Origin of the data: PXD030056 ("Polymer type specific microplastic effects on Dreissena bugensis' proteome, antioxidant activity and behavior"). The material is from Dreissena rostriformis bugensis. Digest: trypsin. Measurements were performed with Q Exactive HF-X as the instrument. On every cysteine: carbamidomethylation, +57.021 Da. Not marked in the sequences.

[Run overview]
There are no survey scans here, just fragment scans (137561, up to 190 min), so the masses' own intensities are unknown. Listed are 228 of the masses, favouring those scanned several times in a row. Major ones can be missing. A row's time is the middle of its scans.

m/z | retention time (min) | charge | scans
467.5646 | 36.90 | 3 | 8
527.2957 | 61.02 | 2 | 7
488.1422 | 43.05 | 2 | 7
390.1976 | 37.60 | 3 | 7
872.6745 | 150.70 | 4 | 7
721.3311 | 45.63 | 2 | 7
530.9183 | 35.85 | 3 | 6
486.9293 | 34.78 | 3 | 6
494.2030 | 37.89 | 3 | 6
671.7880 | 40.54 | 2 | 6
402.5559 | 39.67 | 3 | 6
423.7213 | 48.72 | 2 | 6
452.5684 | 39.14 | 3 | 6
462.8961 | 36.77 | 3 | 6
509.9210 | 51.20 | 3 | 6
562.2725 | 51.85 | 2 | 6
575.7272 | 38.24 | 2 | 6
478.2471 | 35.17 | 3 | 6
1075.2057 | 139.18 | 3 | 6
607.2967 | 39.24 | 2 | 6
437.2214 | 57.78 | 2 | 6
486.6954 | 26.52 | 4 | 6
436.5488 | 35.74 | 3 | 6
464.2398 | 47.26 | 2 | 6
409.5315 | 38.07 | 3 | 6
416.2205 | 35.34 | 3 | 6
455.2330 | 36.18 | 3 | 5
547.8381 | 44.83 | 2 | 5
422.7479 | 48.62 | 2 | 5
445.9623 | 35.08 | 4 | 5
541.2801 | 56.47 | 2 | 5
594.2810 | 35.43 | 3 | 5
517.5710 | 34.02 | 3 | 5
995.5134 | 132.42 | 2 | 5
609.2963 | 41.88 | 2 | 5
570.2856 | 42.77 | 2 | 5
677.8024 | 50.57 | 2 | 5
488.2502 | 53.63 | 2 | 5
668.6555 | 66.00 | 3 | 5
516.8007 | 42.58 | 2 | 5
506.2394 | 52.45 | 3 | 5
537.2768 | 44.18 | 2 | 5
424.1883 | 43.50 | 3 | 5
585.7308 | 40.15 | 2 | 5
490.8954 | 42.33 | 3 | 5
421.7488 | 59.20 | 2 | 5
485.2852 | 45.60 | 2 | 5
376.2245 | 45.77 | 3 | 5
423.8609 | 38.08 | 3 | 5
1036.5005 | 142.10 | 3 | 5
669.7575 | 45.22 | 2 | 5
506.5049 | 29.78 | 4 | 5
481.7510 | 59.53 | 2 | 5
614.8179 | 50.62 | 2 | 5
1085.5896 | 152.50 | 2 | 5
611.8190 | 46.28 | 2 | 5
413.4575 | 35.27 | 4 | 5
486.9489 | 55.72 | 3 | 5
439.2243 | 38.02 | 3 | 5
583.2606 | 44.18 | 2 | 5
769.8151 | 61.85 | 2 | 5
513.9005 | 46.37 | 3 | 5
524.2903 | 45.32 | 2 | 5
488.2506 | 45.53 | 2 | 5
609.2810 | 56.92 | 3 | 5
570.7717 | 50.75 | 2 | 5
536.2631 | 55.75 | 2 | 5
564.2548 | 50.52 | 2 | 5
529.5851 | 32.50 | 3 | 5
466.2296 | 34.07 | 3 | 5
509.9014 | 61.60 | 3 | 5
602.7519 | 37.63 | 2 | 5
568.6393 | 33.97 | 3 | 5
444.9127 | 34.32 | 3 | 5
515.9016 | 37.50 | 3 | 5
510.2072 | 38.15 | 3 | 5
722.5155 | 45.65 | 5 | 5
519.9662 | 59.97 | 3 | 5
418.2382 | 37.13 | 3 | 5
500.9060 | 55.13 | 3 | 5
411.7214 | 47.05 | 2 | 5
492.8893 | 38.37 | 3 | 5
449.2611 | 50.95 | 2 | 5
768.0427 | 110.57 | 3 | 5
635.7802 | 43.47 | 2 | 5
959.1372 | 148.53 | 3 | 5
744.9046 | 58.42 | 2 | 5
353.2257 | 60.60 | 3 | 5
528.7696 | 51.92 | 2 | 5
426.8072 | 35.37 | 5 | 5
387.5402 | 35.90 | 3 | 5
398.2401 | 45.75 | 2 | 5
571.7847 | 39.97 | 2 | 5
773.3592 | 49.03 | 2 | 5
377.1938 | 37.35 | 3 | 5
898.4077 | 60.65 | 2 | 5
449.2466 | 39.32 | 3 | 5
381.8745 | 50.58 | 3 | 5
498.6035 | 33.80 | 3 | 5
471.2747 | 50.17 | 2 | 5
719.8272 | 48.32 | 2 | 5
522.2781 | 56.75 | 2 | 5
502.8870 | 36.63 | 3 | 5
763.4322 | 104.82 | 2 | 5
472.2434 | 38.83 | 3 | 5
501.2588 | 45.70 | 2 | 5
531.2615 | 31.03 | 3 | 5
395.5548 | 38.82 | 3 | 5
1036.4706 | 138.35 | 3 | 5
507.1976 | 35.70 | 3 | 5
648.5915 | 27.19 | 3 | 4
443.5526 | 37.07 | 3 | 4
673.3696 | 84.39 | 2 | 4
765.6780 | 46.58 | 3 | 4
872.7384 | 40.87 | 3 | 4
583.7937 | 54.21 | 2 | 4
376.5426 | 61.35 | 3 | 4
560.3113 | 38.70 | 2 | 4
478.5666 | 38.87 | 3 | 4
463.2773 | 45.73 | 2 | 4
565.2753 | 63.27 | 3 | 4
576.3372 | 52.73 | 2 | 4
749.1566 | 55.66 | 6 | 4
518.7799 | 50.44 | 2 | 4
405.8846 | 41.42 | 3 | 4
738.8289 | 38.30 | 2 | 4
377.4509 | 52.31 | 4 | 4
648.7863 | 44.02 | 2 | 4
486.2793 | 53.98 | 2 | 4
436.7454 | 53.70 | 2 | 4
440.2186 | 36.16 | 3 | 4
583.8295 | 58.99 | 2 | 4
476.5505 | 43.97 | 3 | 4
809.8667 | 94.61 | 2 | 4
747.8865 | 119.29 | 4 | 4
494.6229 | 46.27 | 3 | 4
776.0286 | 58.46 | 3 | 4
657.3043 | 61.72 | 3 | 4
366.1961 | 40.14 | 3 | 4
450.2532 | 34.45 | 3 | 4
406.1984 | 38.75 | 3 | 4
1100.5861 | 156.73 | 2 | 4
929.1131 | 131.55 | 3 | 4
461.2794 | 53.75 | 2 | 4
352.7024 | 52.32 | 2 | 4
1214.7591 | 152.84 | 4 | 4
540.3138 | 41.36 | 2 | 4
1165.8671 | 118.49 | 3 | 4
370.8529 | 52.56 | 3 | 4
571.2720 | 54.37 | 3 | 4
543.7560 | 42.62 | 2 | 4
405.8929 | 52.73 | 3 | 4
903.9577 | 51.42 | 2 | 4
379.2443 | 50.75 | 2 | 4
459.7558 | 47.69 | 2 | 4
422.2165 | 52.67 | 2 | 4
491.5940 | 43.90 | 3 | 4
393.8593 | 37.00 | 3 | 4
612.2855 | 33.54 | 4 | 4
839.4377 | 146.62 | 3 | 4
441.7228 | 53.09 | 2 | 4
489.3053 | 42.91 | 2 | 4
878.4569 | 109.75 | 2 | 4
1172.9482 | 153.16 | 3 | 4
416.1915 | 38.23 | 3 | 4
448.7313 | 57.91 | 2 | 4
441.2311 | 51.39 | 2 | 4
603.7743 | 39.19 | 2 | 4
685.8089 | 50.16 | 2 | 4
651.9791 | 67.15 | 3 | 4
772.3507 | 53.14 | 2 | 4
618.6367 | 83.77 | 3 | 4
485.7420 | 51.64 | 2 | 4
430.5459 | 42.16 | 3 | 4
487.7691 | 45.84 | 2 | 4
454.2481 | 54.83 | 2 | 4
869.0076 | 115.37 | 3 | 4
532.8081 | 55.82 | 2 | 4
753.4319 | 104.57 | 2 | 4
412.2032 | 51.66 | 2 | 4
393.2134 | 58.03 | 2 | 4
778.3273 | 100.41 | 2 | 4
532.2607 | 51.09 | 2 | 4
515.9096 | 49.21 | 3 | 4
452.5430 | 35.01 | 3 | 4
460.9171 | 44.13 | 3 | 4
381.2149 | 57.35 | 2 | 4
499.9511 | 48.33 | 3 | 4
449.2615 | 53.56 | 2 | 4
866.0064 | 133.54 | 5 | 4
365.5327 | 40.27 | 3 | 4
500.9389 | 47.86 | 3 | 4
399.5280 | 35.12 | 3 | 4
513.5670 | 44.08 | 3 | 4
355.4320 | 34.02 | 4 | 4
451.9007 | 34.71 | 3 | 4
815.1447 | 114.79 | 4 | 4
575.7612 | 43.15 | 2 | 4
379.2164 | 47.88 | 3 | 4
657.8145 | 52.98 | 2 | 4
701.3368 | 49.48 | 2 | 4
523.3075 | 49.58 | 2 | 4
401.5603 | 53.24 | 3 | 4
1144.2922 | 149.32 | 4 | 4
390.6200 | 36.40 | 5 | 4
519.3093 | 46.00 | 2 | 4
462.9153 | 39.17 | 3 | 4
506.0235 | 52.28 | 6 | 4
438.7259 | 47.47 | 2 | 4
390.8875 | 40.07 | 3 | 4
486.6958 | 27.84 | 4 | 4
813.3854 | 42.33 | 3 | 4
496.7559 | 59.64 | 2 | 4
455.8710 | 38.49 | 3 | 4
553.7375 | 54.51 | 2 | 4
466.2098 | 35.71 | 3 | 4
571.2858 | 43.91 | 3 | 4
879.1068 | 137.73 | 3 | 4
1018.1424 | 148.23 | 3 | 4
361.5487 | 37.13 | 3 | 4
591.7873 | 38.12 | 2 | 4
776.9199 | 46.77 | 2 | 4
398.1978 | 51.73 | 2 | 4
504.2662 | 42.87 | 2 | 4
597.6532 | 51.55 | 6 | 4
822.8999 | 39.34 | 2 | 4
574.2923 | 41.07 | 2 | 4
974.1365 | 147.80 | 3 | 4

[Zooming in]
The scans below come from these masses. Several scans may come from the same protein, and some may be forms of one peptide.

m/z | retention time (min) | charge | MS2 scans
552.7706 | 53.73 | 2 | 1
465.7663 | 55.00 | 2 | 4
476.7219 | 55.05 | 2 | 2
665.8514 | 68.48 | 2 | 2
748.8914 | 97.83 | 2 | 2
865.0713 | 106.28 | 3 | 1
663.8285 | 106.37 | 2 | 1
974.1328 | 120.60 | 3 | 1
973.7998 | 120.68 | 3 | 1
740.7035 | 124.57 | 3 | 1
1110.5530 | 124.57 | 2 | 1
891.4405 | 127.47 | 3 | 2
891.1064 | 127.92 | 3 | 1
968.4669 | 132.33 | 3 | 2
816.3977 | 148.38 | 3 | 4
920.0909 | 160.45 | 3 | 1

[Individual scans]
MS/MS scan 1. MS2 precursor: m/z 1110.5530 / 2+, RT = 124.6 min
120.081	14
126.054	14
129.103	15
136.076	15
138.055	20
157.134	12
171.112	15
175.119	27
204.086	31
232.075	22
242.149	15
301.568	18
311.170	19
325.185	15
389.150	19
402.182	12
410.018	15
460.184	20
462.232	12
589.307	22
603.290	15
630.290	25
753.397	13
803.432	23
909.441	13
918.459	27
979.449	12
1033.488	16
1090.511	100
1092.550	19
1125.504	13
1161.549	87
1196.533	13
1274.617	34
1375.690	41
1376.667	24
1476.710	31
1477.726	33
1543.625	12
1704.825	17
Interpretation: AVACIDLTTLAGDDTLSNVNR at M+1 (high, 99%)
Explained peaks: 171.112 b2; 175.119 y1; 232.075 internal AC; 242.149 b3; 389.150 internal CID; 402.182 b4; 460.184 internal ACID; 589.307 y5; 630.290 b6; 803.432 y7; 918.459 y8; 1033.488 y9; 1090.511 y10; 1161.549 y11; 1274.617 y12; 1375.690 y13; 1476.710 y14; 1477.726 y14 M+1; 1704.825 y16

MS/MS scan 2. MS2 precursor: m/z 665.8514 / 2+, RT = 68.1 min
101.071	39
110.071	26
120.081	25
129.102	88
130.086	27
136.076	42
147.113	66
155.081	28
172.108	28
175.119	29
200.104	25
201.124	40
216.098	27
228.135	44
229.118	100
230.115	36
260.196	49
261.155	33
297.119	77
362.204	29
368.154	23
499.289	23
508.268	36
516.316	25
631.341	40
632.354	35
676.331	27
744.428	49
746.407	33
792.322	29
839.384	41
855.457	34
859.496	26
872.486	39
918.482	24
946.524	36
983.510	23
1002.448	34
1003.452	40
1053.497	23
Interpretation: QANASLNSGIDLK (high, 99%)
Explained peaks: 101.071 a1; 129.102 y1-H2O; 130.086 y1-NH3; 147.113 y1; 172.108 a2; 200.104 b2; 260.196 y2; 297.119 b3-NH3; 368.154 b4-NH3; 632.354 y6; 746.407 y7; 859.496 y8; 946.524 y9; 1053.497 b11-H2O
Probable second peptide in the scan: IDTQQLDQQIK [z=2] - 229.118 b2; 516.316 y4; 631.341 y5; 744.428 y6; 872.486 y7

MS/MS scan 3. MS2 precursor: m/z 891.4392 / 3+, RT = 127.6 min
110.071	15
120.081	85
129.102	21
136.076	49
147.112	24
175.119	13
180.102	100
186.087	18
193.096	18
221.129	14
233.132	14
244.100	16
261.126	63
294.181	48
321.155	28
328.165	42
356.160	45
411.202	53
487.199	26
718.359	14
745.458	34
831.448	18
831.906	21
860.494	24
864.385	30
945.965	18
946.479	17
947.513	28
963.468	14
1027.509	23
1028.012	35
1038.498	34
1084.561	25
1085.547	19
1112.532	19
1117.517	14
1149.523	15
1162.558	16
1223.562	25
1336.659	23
Interpretation: EPFMLGAGAGPAHVLGVNSEMMNTIK at M+1 (low, 60%)
Explained peaks: 110.071 Imm-H; 120.081 Imm-F; 129.102 y1-H2O; 147.112 y1; 186.087 internal GAG; 356.160 b3-H2O; 487.199 b4-H2O; 718.359 y13^2+; 963.468 y19^2+; 1027.509 y21^2+; 1028.012 y21^2+ M+1; 1149.523 y10-NH3; 1223.562 y11; 1336.659 y12

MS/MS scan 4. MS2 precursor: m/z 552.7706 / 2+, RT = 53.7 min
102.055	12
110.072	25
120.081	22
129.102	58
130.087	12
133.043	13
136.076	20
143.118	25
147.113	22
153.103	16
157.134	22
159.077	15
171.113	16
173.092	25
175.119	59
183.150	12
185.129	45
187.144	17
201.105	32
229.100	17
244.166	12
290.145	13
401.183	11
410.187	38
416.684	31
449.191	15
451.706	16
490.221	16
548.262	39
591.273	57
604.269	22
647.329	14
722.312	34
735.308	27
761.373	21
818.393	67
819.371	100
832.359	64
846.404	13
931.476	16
Interpretation: LATPMTAEDR (high, 99%)
Explained peaks: 102.055 Imm-E; 157.134 a2; 175.119 y1; 185.129 b2; 290.145 y2; 401.183 y3-H2O; 410.187 y7^2+; 451.706 y8-H2O^2+; 490.221 y4; 591.273 y5; 722.312 y6; 819.371 y7

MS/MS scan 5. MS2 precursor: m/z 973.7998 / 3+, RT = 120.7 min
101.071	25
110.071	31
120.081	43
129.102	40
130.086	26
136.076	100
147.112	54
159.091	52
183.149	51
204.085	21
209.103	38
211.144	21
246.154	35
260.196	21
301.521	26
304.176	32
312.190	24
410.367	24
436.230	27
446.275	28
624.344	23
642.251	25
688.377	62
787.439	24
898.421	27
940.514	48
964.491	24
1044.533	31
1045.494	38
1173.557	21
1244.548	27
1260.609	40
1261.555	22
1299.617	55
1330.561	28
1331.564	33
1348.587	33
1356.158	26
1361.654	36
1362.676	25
Interpretation: ANIHIM(ox)SDFSESPITSEEQVNQWLK (high, 99%)
Explained peaks: 101.071 Imm-Q; 110.071 Imm-H; 120.081 Imm-F; 129.102 y1-H2O; 130.086 y1-NH3; 147.112 y1; 159.091 Imm-W; 183.149 internal PI-CO; 211.144 internal PI; 260.196 y2; 312.190 internal PIT; 436.230 b4; 446.275 y3; 688.377 y5; 787.439 y6; 898.421 b8; 1044.533 y8; 1045.494 b9; 1244.548 b11-NH3; 1260.609 y10; 1261.555 b11; 1330.561 b12-H2O; 1331.564 b12-NH3; 1348.587 b12; 1361.654 y11

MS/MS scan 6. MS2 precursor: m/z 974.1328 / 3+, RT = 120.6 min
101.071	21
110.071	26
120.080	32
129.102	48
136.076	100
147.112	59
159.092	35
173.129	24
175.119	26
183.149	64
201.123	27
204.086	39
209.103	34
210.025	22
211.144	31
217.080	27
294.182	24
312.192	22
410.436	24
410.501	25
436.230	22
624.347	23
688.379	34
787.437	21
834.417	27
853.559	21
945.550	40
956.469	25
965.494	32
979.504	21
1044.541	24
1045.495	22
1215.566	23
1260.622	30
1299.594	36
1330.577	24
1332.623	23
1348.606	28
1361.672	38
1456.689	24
Interpretation: ANIHIM(ox)SDFSESPITSEEQVNQWLK at M+1 (fairly high, 85%) or ANIHIMSDFSESP(ox)ITSEEQVNQWLK at M+1 (very low, 5%)
The peaks do not settle the modification site.
Explained peaks (best match): 101.071 Imm-Q; 110.071 Imm-H; 120.080 Imm-F; 129.102 y1-H2O; 147.112 y1; 159.092 Imm-W; 294.182 internal PIT-H2O; 312.192 internal PIT; 436.230 b4; 688.379 y5; 787.437 y6; 1044.541 y8; 1045.495 b9; 1260.622 y10; 1330.577 b23^2+; 1348.606 b12; 1361.672 y11

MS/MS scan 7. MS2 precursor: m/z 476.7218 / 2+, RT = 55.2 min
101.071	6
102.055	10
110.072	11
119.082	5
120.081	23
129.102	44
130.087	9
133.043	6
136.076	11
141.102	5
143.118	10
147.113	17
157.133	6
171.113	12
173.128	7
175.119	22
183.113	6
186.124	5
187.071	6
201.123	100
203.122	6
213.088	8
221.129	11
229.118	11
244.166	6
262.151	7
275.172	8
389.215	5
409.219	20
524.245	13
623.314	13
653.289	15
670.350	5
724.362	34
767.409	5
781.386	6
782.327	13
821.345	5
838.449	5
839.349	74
Interpretation: IGEEDFSR (high, 99%)
Explained peaks: 102.055 Imm-E; 120.081 Imm-F; 143.118 a2; 171.113 b2; 175.119 y1; 262.151 y2; 409.219 y3; 524.245 y4; 653.289 y5; 782.327 y6; 821.345 y7-H2O; 839.349 y7

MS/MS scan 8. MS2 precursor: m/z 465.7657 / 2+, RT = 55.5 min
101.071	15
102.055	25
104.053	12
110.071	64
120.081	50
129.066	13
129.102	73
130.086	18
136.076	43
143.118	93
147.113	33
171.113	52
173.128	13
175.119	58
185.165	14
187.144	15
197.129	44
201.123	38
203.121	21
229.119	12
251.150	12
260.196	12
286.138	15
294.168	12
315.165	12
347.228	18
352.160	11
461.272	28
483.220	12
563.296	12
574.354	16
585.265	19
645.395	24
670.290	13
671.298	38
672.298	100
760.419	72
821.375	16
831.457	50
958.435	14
Interpretation: VADAINSLK (high, 99%)
Explained peaks: 129.102 y1-H2O; 130.086 y1-NH3; 143.118 a2; 147.113 y1; 171.113 b2; 260.196 y2; 286.138 b3; 315.165 internal INS; 347.228 y3; 461.272 y4; 574.354 y5; 645.395 y6; 760.419 y7; 831.457 y8

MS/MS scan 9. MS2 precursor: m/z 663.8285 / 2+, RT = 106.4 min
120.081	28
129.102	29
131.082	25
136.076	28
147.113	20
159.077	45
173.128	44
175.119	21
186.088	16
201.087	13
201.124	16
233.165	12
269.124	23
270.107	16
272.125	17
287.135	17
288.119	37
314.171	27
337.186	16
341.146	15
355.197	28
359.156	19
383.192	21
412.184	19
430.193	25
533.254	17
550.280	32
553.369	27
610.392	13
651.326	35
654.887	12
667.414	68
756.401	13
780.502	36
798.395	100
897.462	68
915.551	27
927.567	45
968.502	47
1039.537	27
Interpretation: SAEAAVFTPMFR (high, 99%)
Explained peaks: 120.081 Imm-F; 131.082 a2; 159.077 b2; 175.119 y1; 201.087 internal AE; 270.107 b3-H2O; 272.125 internal AEA; 288.119 b3; 341.146 b4-H2O; 359.156 b4; 412.184 b5-H2O; 430.193 b5; 533.254 y4-NH3; 550.280 y4; 651.326 y5; 798.395 y6; 897.462 y7; 968.502 y8; 1039.537 y9
Probable second peptide in the scan: QGTIFLGGPPLVK [z=2] - 147.113 y1; 186.088 b2; 287.135 b3; 553.369 y5; 610.392 y6; 667.414 y7; 780.502 y8; 927.567 y9

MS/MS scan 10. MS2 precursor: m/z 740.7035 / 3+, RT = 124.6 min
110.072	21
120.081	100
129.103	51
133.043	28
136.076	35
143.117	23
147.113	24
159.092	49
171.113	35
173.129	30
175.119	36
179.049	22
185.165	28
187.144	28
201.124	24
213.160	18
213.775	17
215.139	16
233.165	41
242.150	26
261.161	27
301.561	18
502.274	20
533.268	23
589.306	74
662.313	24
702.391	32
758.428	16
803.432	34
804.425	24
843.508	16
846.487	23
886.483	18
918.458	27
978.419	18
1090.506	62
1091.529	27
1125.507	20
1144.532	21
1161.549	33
Interpretation: AVACIDLTTLAGDDTLSNVNR at M+1 (high, 99%)
Explained peaks: 133.043 Imm-C(cam); 143.117 a2; 171.113 b2; 175.119 y1; 242.150 b3; 502.274 y4; 589.306 y5; 702.391 y6; 803.432 y7; 918.458 y8; 1090.506 y10; 1144.532 y11-NH3; 1161.549 y11

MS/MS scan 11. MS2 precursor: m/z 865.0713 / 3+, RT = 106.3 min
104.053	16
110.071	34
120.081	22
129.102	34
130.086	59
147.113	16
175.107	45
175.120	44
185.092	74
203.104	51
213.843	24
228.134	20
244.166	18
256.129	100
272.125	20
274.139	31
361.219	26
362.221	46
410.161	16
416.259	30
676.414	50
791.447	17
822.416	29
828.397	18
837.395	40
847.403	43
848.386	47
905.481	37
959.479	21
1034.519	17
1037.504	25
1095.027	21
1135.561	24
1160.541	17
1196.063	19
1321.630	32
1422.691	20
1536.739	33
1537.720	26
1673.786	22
Interpretation: TTAMDGVMIHNTGETENDFIQIR (high, 99%)
Explained peaks: 104.053 Imm-M; 110.071 Imm-H; 120.081 Imm-F; 175.107 a2; 175.120 y1; 185.092 b2-H2O; 203.104 b2; 256.129 b3-H2O; 272.125 internal DGV; 274.139 b3; 416.259 y3; 676.414 y5; 791.447 y6; 828.397 y14-H2O^2+; 837.395 y14^2+; 905.481 y7; 959.479 y16^2+; 1034.519 y8; 1037.504 y18^2+; 1095.027 y19^2+; 1135.561 y9; 1160.541 y20^2+; 1196.063 y21^2+; 1321.630 y11; 1422.691 y12; 1536.739 y13; 1673.786 y14

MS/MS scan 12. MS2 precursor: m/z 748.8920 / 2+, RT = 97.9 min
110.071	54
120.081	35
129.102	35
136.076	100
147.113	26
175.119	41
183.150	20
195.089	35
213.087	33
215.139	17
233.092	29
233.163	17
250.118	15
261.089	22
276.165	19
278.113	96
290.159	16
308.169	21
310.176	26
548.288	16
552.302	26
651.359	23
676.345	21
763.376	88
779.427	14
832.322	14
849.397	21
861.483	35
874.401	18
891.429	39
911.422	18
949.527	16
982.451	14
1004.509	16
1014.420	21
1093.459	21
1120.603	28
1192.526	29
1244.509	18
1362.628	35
Interpretation: YNVGNGIQVLEYK (high, 99%)
Explained peaks: 129.102 y1-H2O; 136.076 Imm-Y; 147.113 y1; 250.118 a2; 261.089 b2-NH3; 278.113 b2; 310.176 y2; 552.302 y4; 779.427 y6; 949.527 y8; 1120.603 y10

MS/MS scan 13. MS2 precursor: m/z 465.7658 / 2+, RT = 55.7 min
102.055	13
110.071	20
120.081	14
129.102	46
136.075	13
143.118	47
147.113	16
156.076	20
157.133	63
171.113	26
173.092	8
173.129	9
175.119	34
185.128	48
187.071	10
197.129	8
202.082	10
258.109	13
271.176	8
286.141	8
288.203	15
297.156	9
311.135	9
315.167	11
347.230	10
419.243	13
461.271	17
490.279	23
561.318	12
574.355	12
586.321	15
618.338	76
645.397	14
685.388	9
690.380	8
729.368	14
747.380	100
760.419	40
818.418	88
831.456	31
Same precursor as scan 8 and at about the same time. Shared peaks include scan 8's b3, y1, y3, y4, y5, y6, y7 and y8.
Interpretation: VADAINSLK (high, 99%)
Explained peaks: 129.102 y1-H2O; 143.118 a2; 147.113 y1; 171.113 b2; 258.109 internal ADA; 286.141 b3; 297.156 internal INS-H2O; 315.167 internal INS; 347.230 y3; 461.271 y4; 574.355 y5; 645.397 y6; 760.419 y7; 831.456 y8

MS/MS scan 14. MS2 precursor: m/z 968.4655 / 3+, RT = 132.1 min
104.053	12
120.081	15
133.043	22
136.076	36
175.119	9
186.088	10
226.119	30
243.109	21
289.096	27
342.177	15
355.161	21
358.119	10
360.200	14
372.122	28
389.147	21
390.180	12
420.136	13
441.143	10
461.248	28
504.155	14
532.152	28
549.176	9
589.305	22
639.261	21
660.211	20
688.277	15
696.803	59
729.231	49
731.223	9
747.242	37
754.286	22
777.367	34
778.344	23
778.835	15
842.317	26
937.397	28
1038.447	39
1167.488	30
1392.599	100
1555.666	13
Interpretation: ANIHIMSDFSESPITSEEQVNQWLK (low, 60%)
Explained peaks: 104.053 Imm-M; 120.081 Imm-F; 186.088 b2

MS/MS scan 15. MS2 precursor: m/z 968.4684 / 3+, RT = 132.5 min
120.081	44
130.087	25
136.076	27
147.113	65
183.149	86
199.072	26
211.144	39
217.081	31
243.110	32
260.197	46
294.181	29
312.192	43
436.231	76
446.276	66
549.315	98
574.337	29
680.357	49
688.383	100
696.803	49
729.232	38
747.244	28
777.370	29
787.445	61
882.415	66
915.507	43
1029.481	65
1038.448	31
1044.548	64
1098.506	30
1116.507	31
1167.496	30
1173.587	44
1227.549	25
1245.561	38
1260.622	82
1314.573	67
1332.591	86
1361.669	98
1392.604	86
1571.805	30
Against scan 5, the neutral mass is about 15.99 Da lighter. Shared peaks include that scan's y1, y2, y3, y5, y6, y8, y10 and y11. Moved by the same mass: that scan's b8 to 882.415, b9 to 1029.481, b11 to 1245.561, b12 to 1332.591.
Interpretation: ANIHIMSDFSESPITSEEQVNQWLK (high, 99%)
Explained peaks: 120.081 Imm-F; 130.087 y1-NH3; 147.113 y1; 183.149 internal PI-CO; 199.072 internal SE-H2O; 211.144 internal PI; 217.081 internal SE; 243.110 internal NQ; 260.197 y2; 294.181 internal PIT-H2O; 312.192 internal PIT; 436.231 b4; 446.276 y3; 549.315 b5; 574.337 y4; 680.357 b6; 688.383 y5; 787.445 y6; 882.415 b8; 915.507 y7; 1029.481 b9; 1044.548 y8; 1098.506 b10-H2O; 1116.507 b10; 1173.587 y9; 1227.549 b11-H2O; 1245.561 b11; 1260.622 y10; 1314.573 b12-H2O; 1332.591 b12; 1361.669 y11; 1571.805 y13

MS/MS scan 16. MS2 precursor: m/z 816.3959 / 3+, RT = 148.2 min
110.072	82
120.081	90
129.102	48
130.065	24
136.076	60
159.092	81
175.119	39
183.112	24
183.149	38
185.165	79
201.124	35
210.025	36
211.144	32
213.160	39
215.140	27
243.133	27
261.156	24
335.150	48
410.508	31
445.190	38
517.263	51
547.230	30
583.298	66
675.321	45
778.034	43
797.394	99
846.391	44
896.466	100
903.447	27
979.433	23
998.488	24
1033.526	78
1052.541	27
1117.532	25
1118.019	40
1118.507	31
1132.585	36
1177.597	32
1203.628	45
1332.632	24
Interpretation: LPSGEDQNDWVAVHVVDFFNR at M+3 (fairly high, 85%)
Explained peaks: 110.072 Imm-H; 120.081 Imm-F; 159.092 Imm-W; 175.119 y1; 183.149 a2; 211.144 b2; 517.263 y8^2+; 583.298 y4; 797.394 y6; 896.466 y7; 1033.526 y8; 1117.532 y19^2+; 1132.585 y9; 1203.628 y10

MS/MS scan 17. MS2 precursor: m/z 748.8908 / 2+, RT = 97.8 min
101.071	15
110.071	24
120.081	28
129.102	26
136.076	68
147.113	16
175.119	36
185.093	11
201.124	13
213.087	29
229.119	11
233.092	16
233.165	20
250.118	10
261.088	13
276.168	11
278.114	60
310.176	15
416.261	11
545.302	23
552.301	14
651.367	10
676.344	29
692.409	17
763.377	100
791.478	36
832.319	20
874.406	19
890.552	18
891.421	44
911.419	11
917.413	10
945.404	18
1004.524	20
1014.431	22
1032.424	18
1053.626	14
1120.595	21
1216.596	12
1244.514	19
Same precursor as scan 12 and at about the same time. Recurring here: scan 12's b2, y1, y2, y4 and y10.
Interpretation: YNVGNGIQVLEYK (high, 99%)
Explained peaks: 101.071 Imm-Q; 129.102 y1-H2O; 136.076 Imm-Y; 147.113 y1; 250.118 a2; 261.088 b2-NH3; 278.114 b2; 310.176 y2; 552.301 y4; 651.367 y5; 1120.595 y10

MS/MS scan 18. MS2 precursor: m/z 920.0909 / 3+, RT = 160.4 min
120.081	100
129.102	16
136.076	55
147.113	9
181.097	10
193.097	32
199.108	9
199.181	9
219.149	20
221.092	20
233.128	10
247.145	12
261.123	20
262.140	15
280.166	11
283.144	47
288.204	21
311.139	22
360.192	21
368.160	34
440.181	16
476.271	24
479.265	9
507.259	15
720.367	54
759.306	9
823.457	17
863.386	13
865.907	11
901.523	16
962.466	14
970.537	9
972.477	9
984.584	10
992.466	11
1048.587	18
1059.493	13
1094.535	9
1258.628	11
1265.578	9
Interpretation: FFEM(ox)GSTLVCLGELVSHDPGYDLR (fairly high, 90%)
Explained peaks: 120.081 Imm-F; 136.076 Imm-Y; 288.204 y2; 720.367 y6; 865.907 y15^2+; 962.466 b17^2+; 1059.493 y9; 1094.535 y20^2+

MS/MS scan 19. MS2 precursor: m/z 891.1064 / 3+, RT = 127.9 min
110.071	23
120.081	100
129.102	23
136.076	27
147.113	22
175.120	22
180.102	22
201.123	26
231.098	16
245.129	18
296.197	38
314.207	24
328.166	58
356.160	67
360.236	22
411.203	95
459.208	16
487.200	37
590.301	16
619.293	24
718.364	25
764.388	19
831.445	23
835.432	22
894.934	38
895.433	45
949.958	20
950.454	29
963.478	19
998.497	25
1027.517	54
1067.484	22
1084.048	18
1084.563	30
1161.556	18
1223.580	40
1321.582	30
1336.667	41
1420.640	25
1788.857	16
Interpretation: EPFMLGAGAGPAHVLGVNSEMMNTIK (fairly high, 90%)
Explained peaks: 110.071 Imm-H; 120.081 Imm-F; 129.102 y1-H2O; 147.113 y1; 245.129 internal PF; 356.160 b3-H2O; 487.200 b4-H2O; 718.364 y13^2+; 894.934 b19-NH3^2+; 895.433 b19-NH3^2+ M+1; 963.478 y19^2+; 1027.517 y21^2+; 1067.484 y9; 1084.048 y22^2+; 1223.580 y11; 1336.667 y12; 1788.857 b19-NH3

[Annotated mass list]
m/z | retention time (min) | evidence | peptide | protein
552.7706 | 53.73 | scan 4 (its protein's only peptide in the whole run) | LATPMTAEDR | NADH dehydrogenase [ubiquinone] 1 beta subcomplex subunit 6 (A0A9D4QYL7) (rests on one peptide)
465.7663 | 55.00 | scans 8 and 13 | VADAINSLK | Deoxyribose-phosphate aldolase (A0A9D4HVP5)
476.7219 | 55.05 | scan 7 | IGEEDFSR | DUF1907 domain-containing protein (A0A9D4NAI6)
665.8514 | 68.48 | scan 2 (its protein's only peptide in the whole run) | QANASLNSGIDLK | MOB kinase activator 3B (A0A9D4MJI6) (rests on one peptide)
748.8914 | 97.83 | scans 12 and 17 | YNVGNGIQVLEYK | Laminin G domain-containing protein (A0A9D4BN40)
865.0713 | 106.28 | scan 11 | TTAMDGVMIHNTGETENDFIQIR | Laminin G domain-containing protein (A0A9D4BN40)
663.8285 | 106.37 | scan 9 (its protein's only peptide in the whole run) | SAEAAVFTPMFR | Uncharacterized protein (A0A9D4RPJ0) (rests on one peptide)
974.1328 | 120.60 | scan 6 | ANIHIM(ox)SDFSESPITSEEQVNQWLK at M+1 (site uncertain) | DUF1907 domain-containing protein (A0A9D4NAI6)
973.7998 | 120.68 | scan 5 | ANIHIM(ox)SDFSESPITSEEQVNQWLK | DUF1907 domain-containing protein (A0A9D4NAI6)
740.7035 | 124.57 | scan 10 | AVACIDLTTLAGDDTLSNVNR at M+1 | Deoxyribose-phosphate aldolase (A0A9D4HVP5)
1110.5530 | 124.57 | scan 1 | AVACIDLTTLAGDDTLSNVNR at M+1 | Deoxyribose-phosphate aldolase (A0A9D4HVP5)
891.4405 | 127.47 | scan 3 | EPFMLGAGAGPAHVLGVNSEMMNTIK at M+1 (uncertain) | DUF1907 domain-containing protein (A0A9D4NAI6), if the peptide is right
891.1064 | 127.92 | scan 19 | EPFMLGAGAGPAHVLGVNSEMMNTIK | DUF1907 domain-containing protein (A0A9D4NAI6)
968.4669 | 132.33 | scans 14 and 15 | ANIHIMSDFSESPITSEEQVNQWLK | DUF1907 domain-containing protein (A0A9D4NAI6)
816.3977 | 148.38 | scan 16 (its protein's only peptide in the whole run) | LPSGEDQNDWVAVHVVDFFNR at M+3 | MOB kinase activator 3B (A0A9D4MJI6) (rests on one peptide)
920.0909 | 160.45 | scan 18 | FFEM(ox)GSTLVCLGELVSHDPGYDLR | DUF1907 domain-containing protein (A0A9D4NAI6)

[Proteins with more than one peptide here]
- Scans 1, 8, 10 and 13: 2 peptides of Deoxyribose-phosphate aldolase (DPMN_040983, A0A9D4HVP5, Dreissena polymorpha). These scans cover residues 50-70 and 106-114 of its 319 residues.
- Scans 2 and 16: 2 peptides of MOB kinase activator 3B (DPMN_001549, A0A9D4MJI6, Dreissena polymorpha). These scans cover residues 39-51 and 56-76 of its 222 residues.
- Scans 5, 6, 7, 15, 18 and 19: 4 peptides of DUF1907 domain-containing protein (DPMN_014888, A0A9D4NAI6, Dreissena polymorpha). These scans cover residues 79-104, 162-169 and 197-245 of its 294 residues. Scans 3 and 14 may belong here too.
- Scans 11, 12 and 17: 2 peptides of Laminin G domain-containing protein (DPMN_074198, A0A9D4BN40, Dreissena polymorpha). These scans cover residues 34-56 and 67-79 of its 126 residues.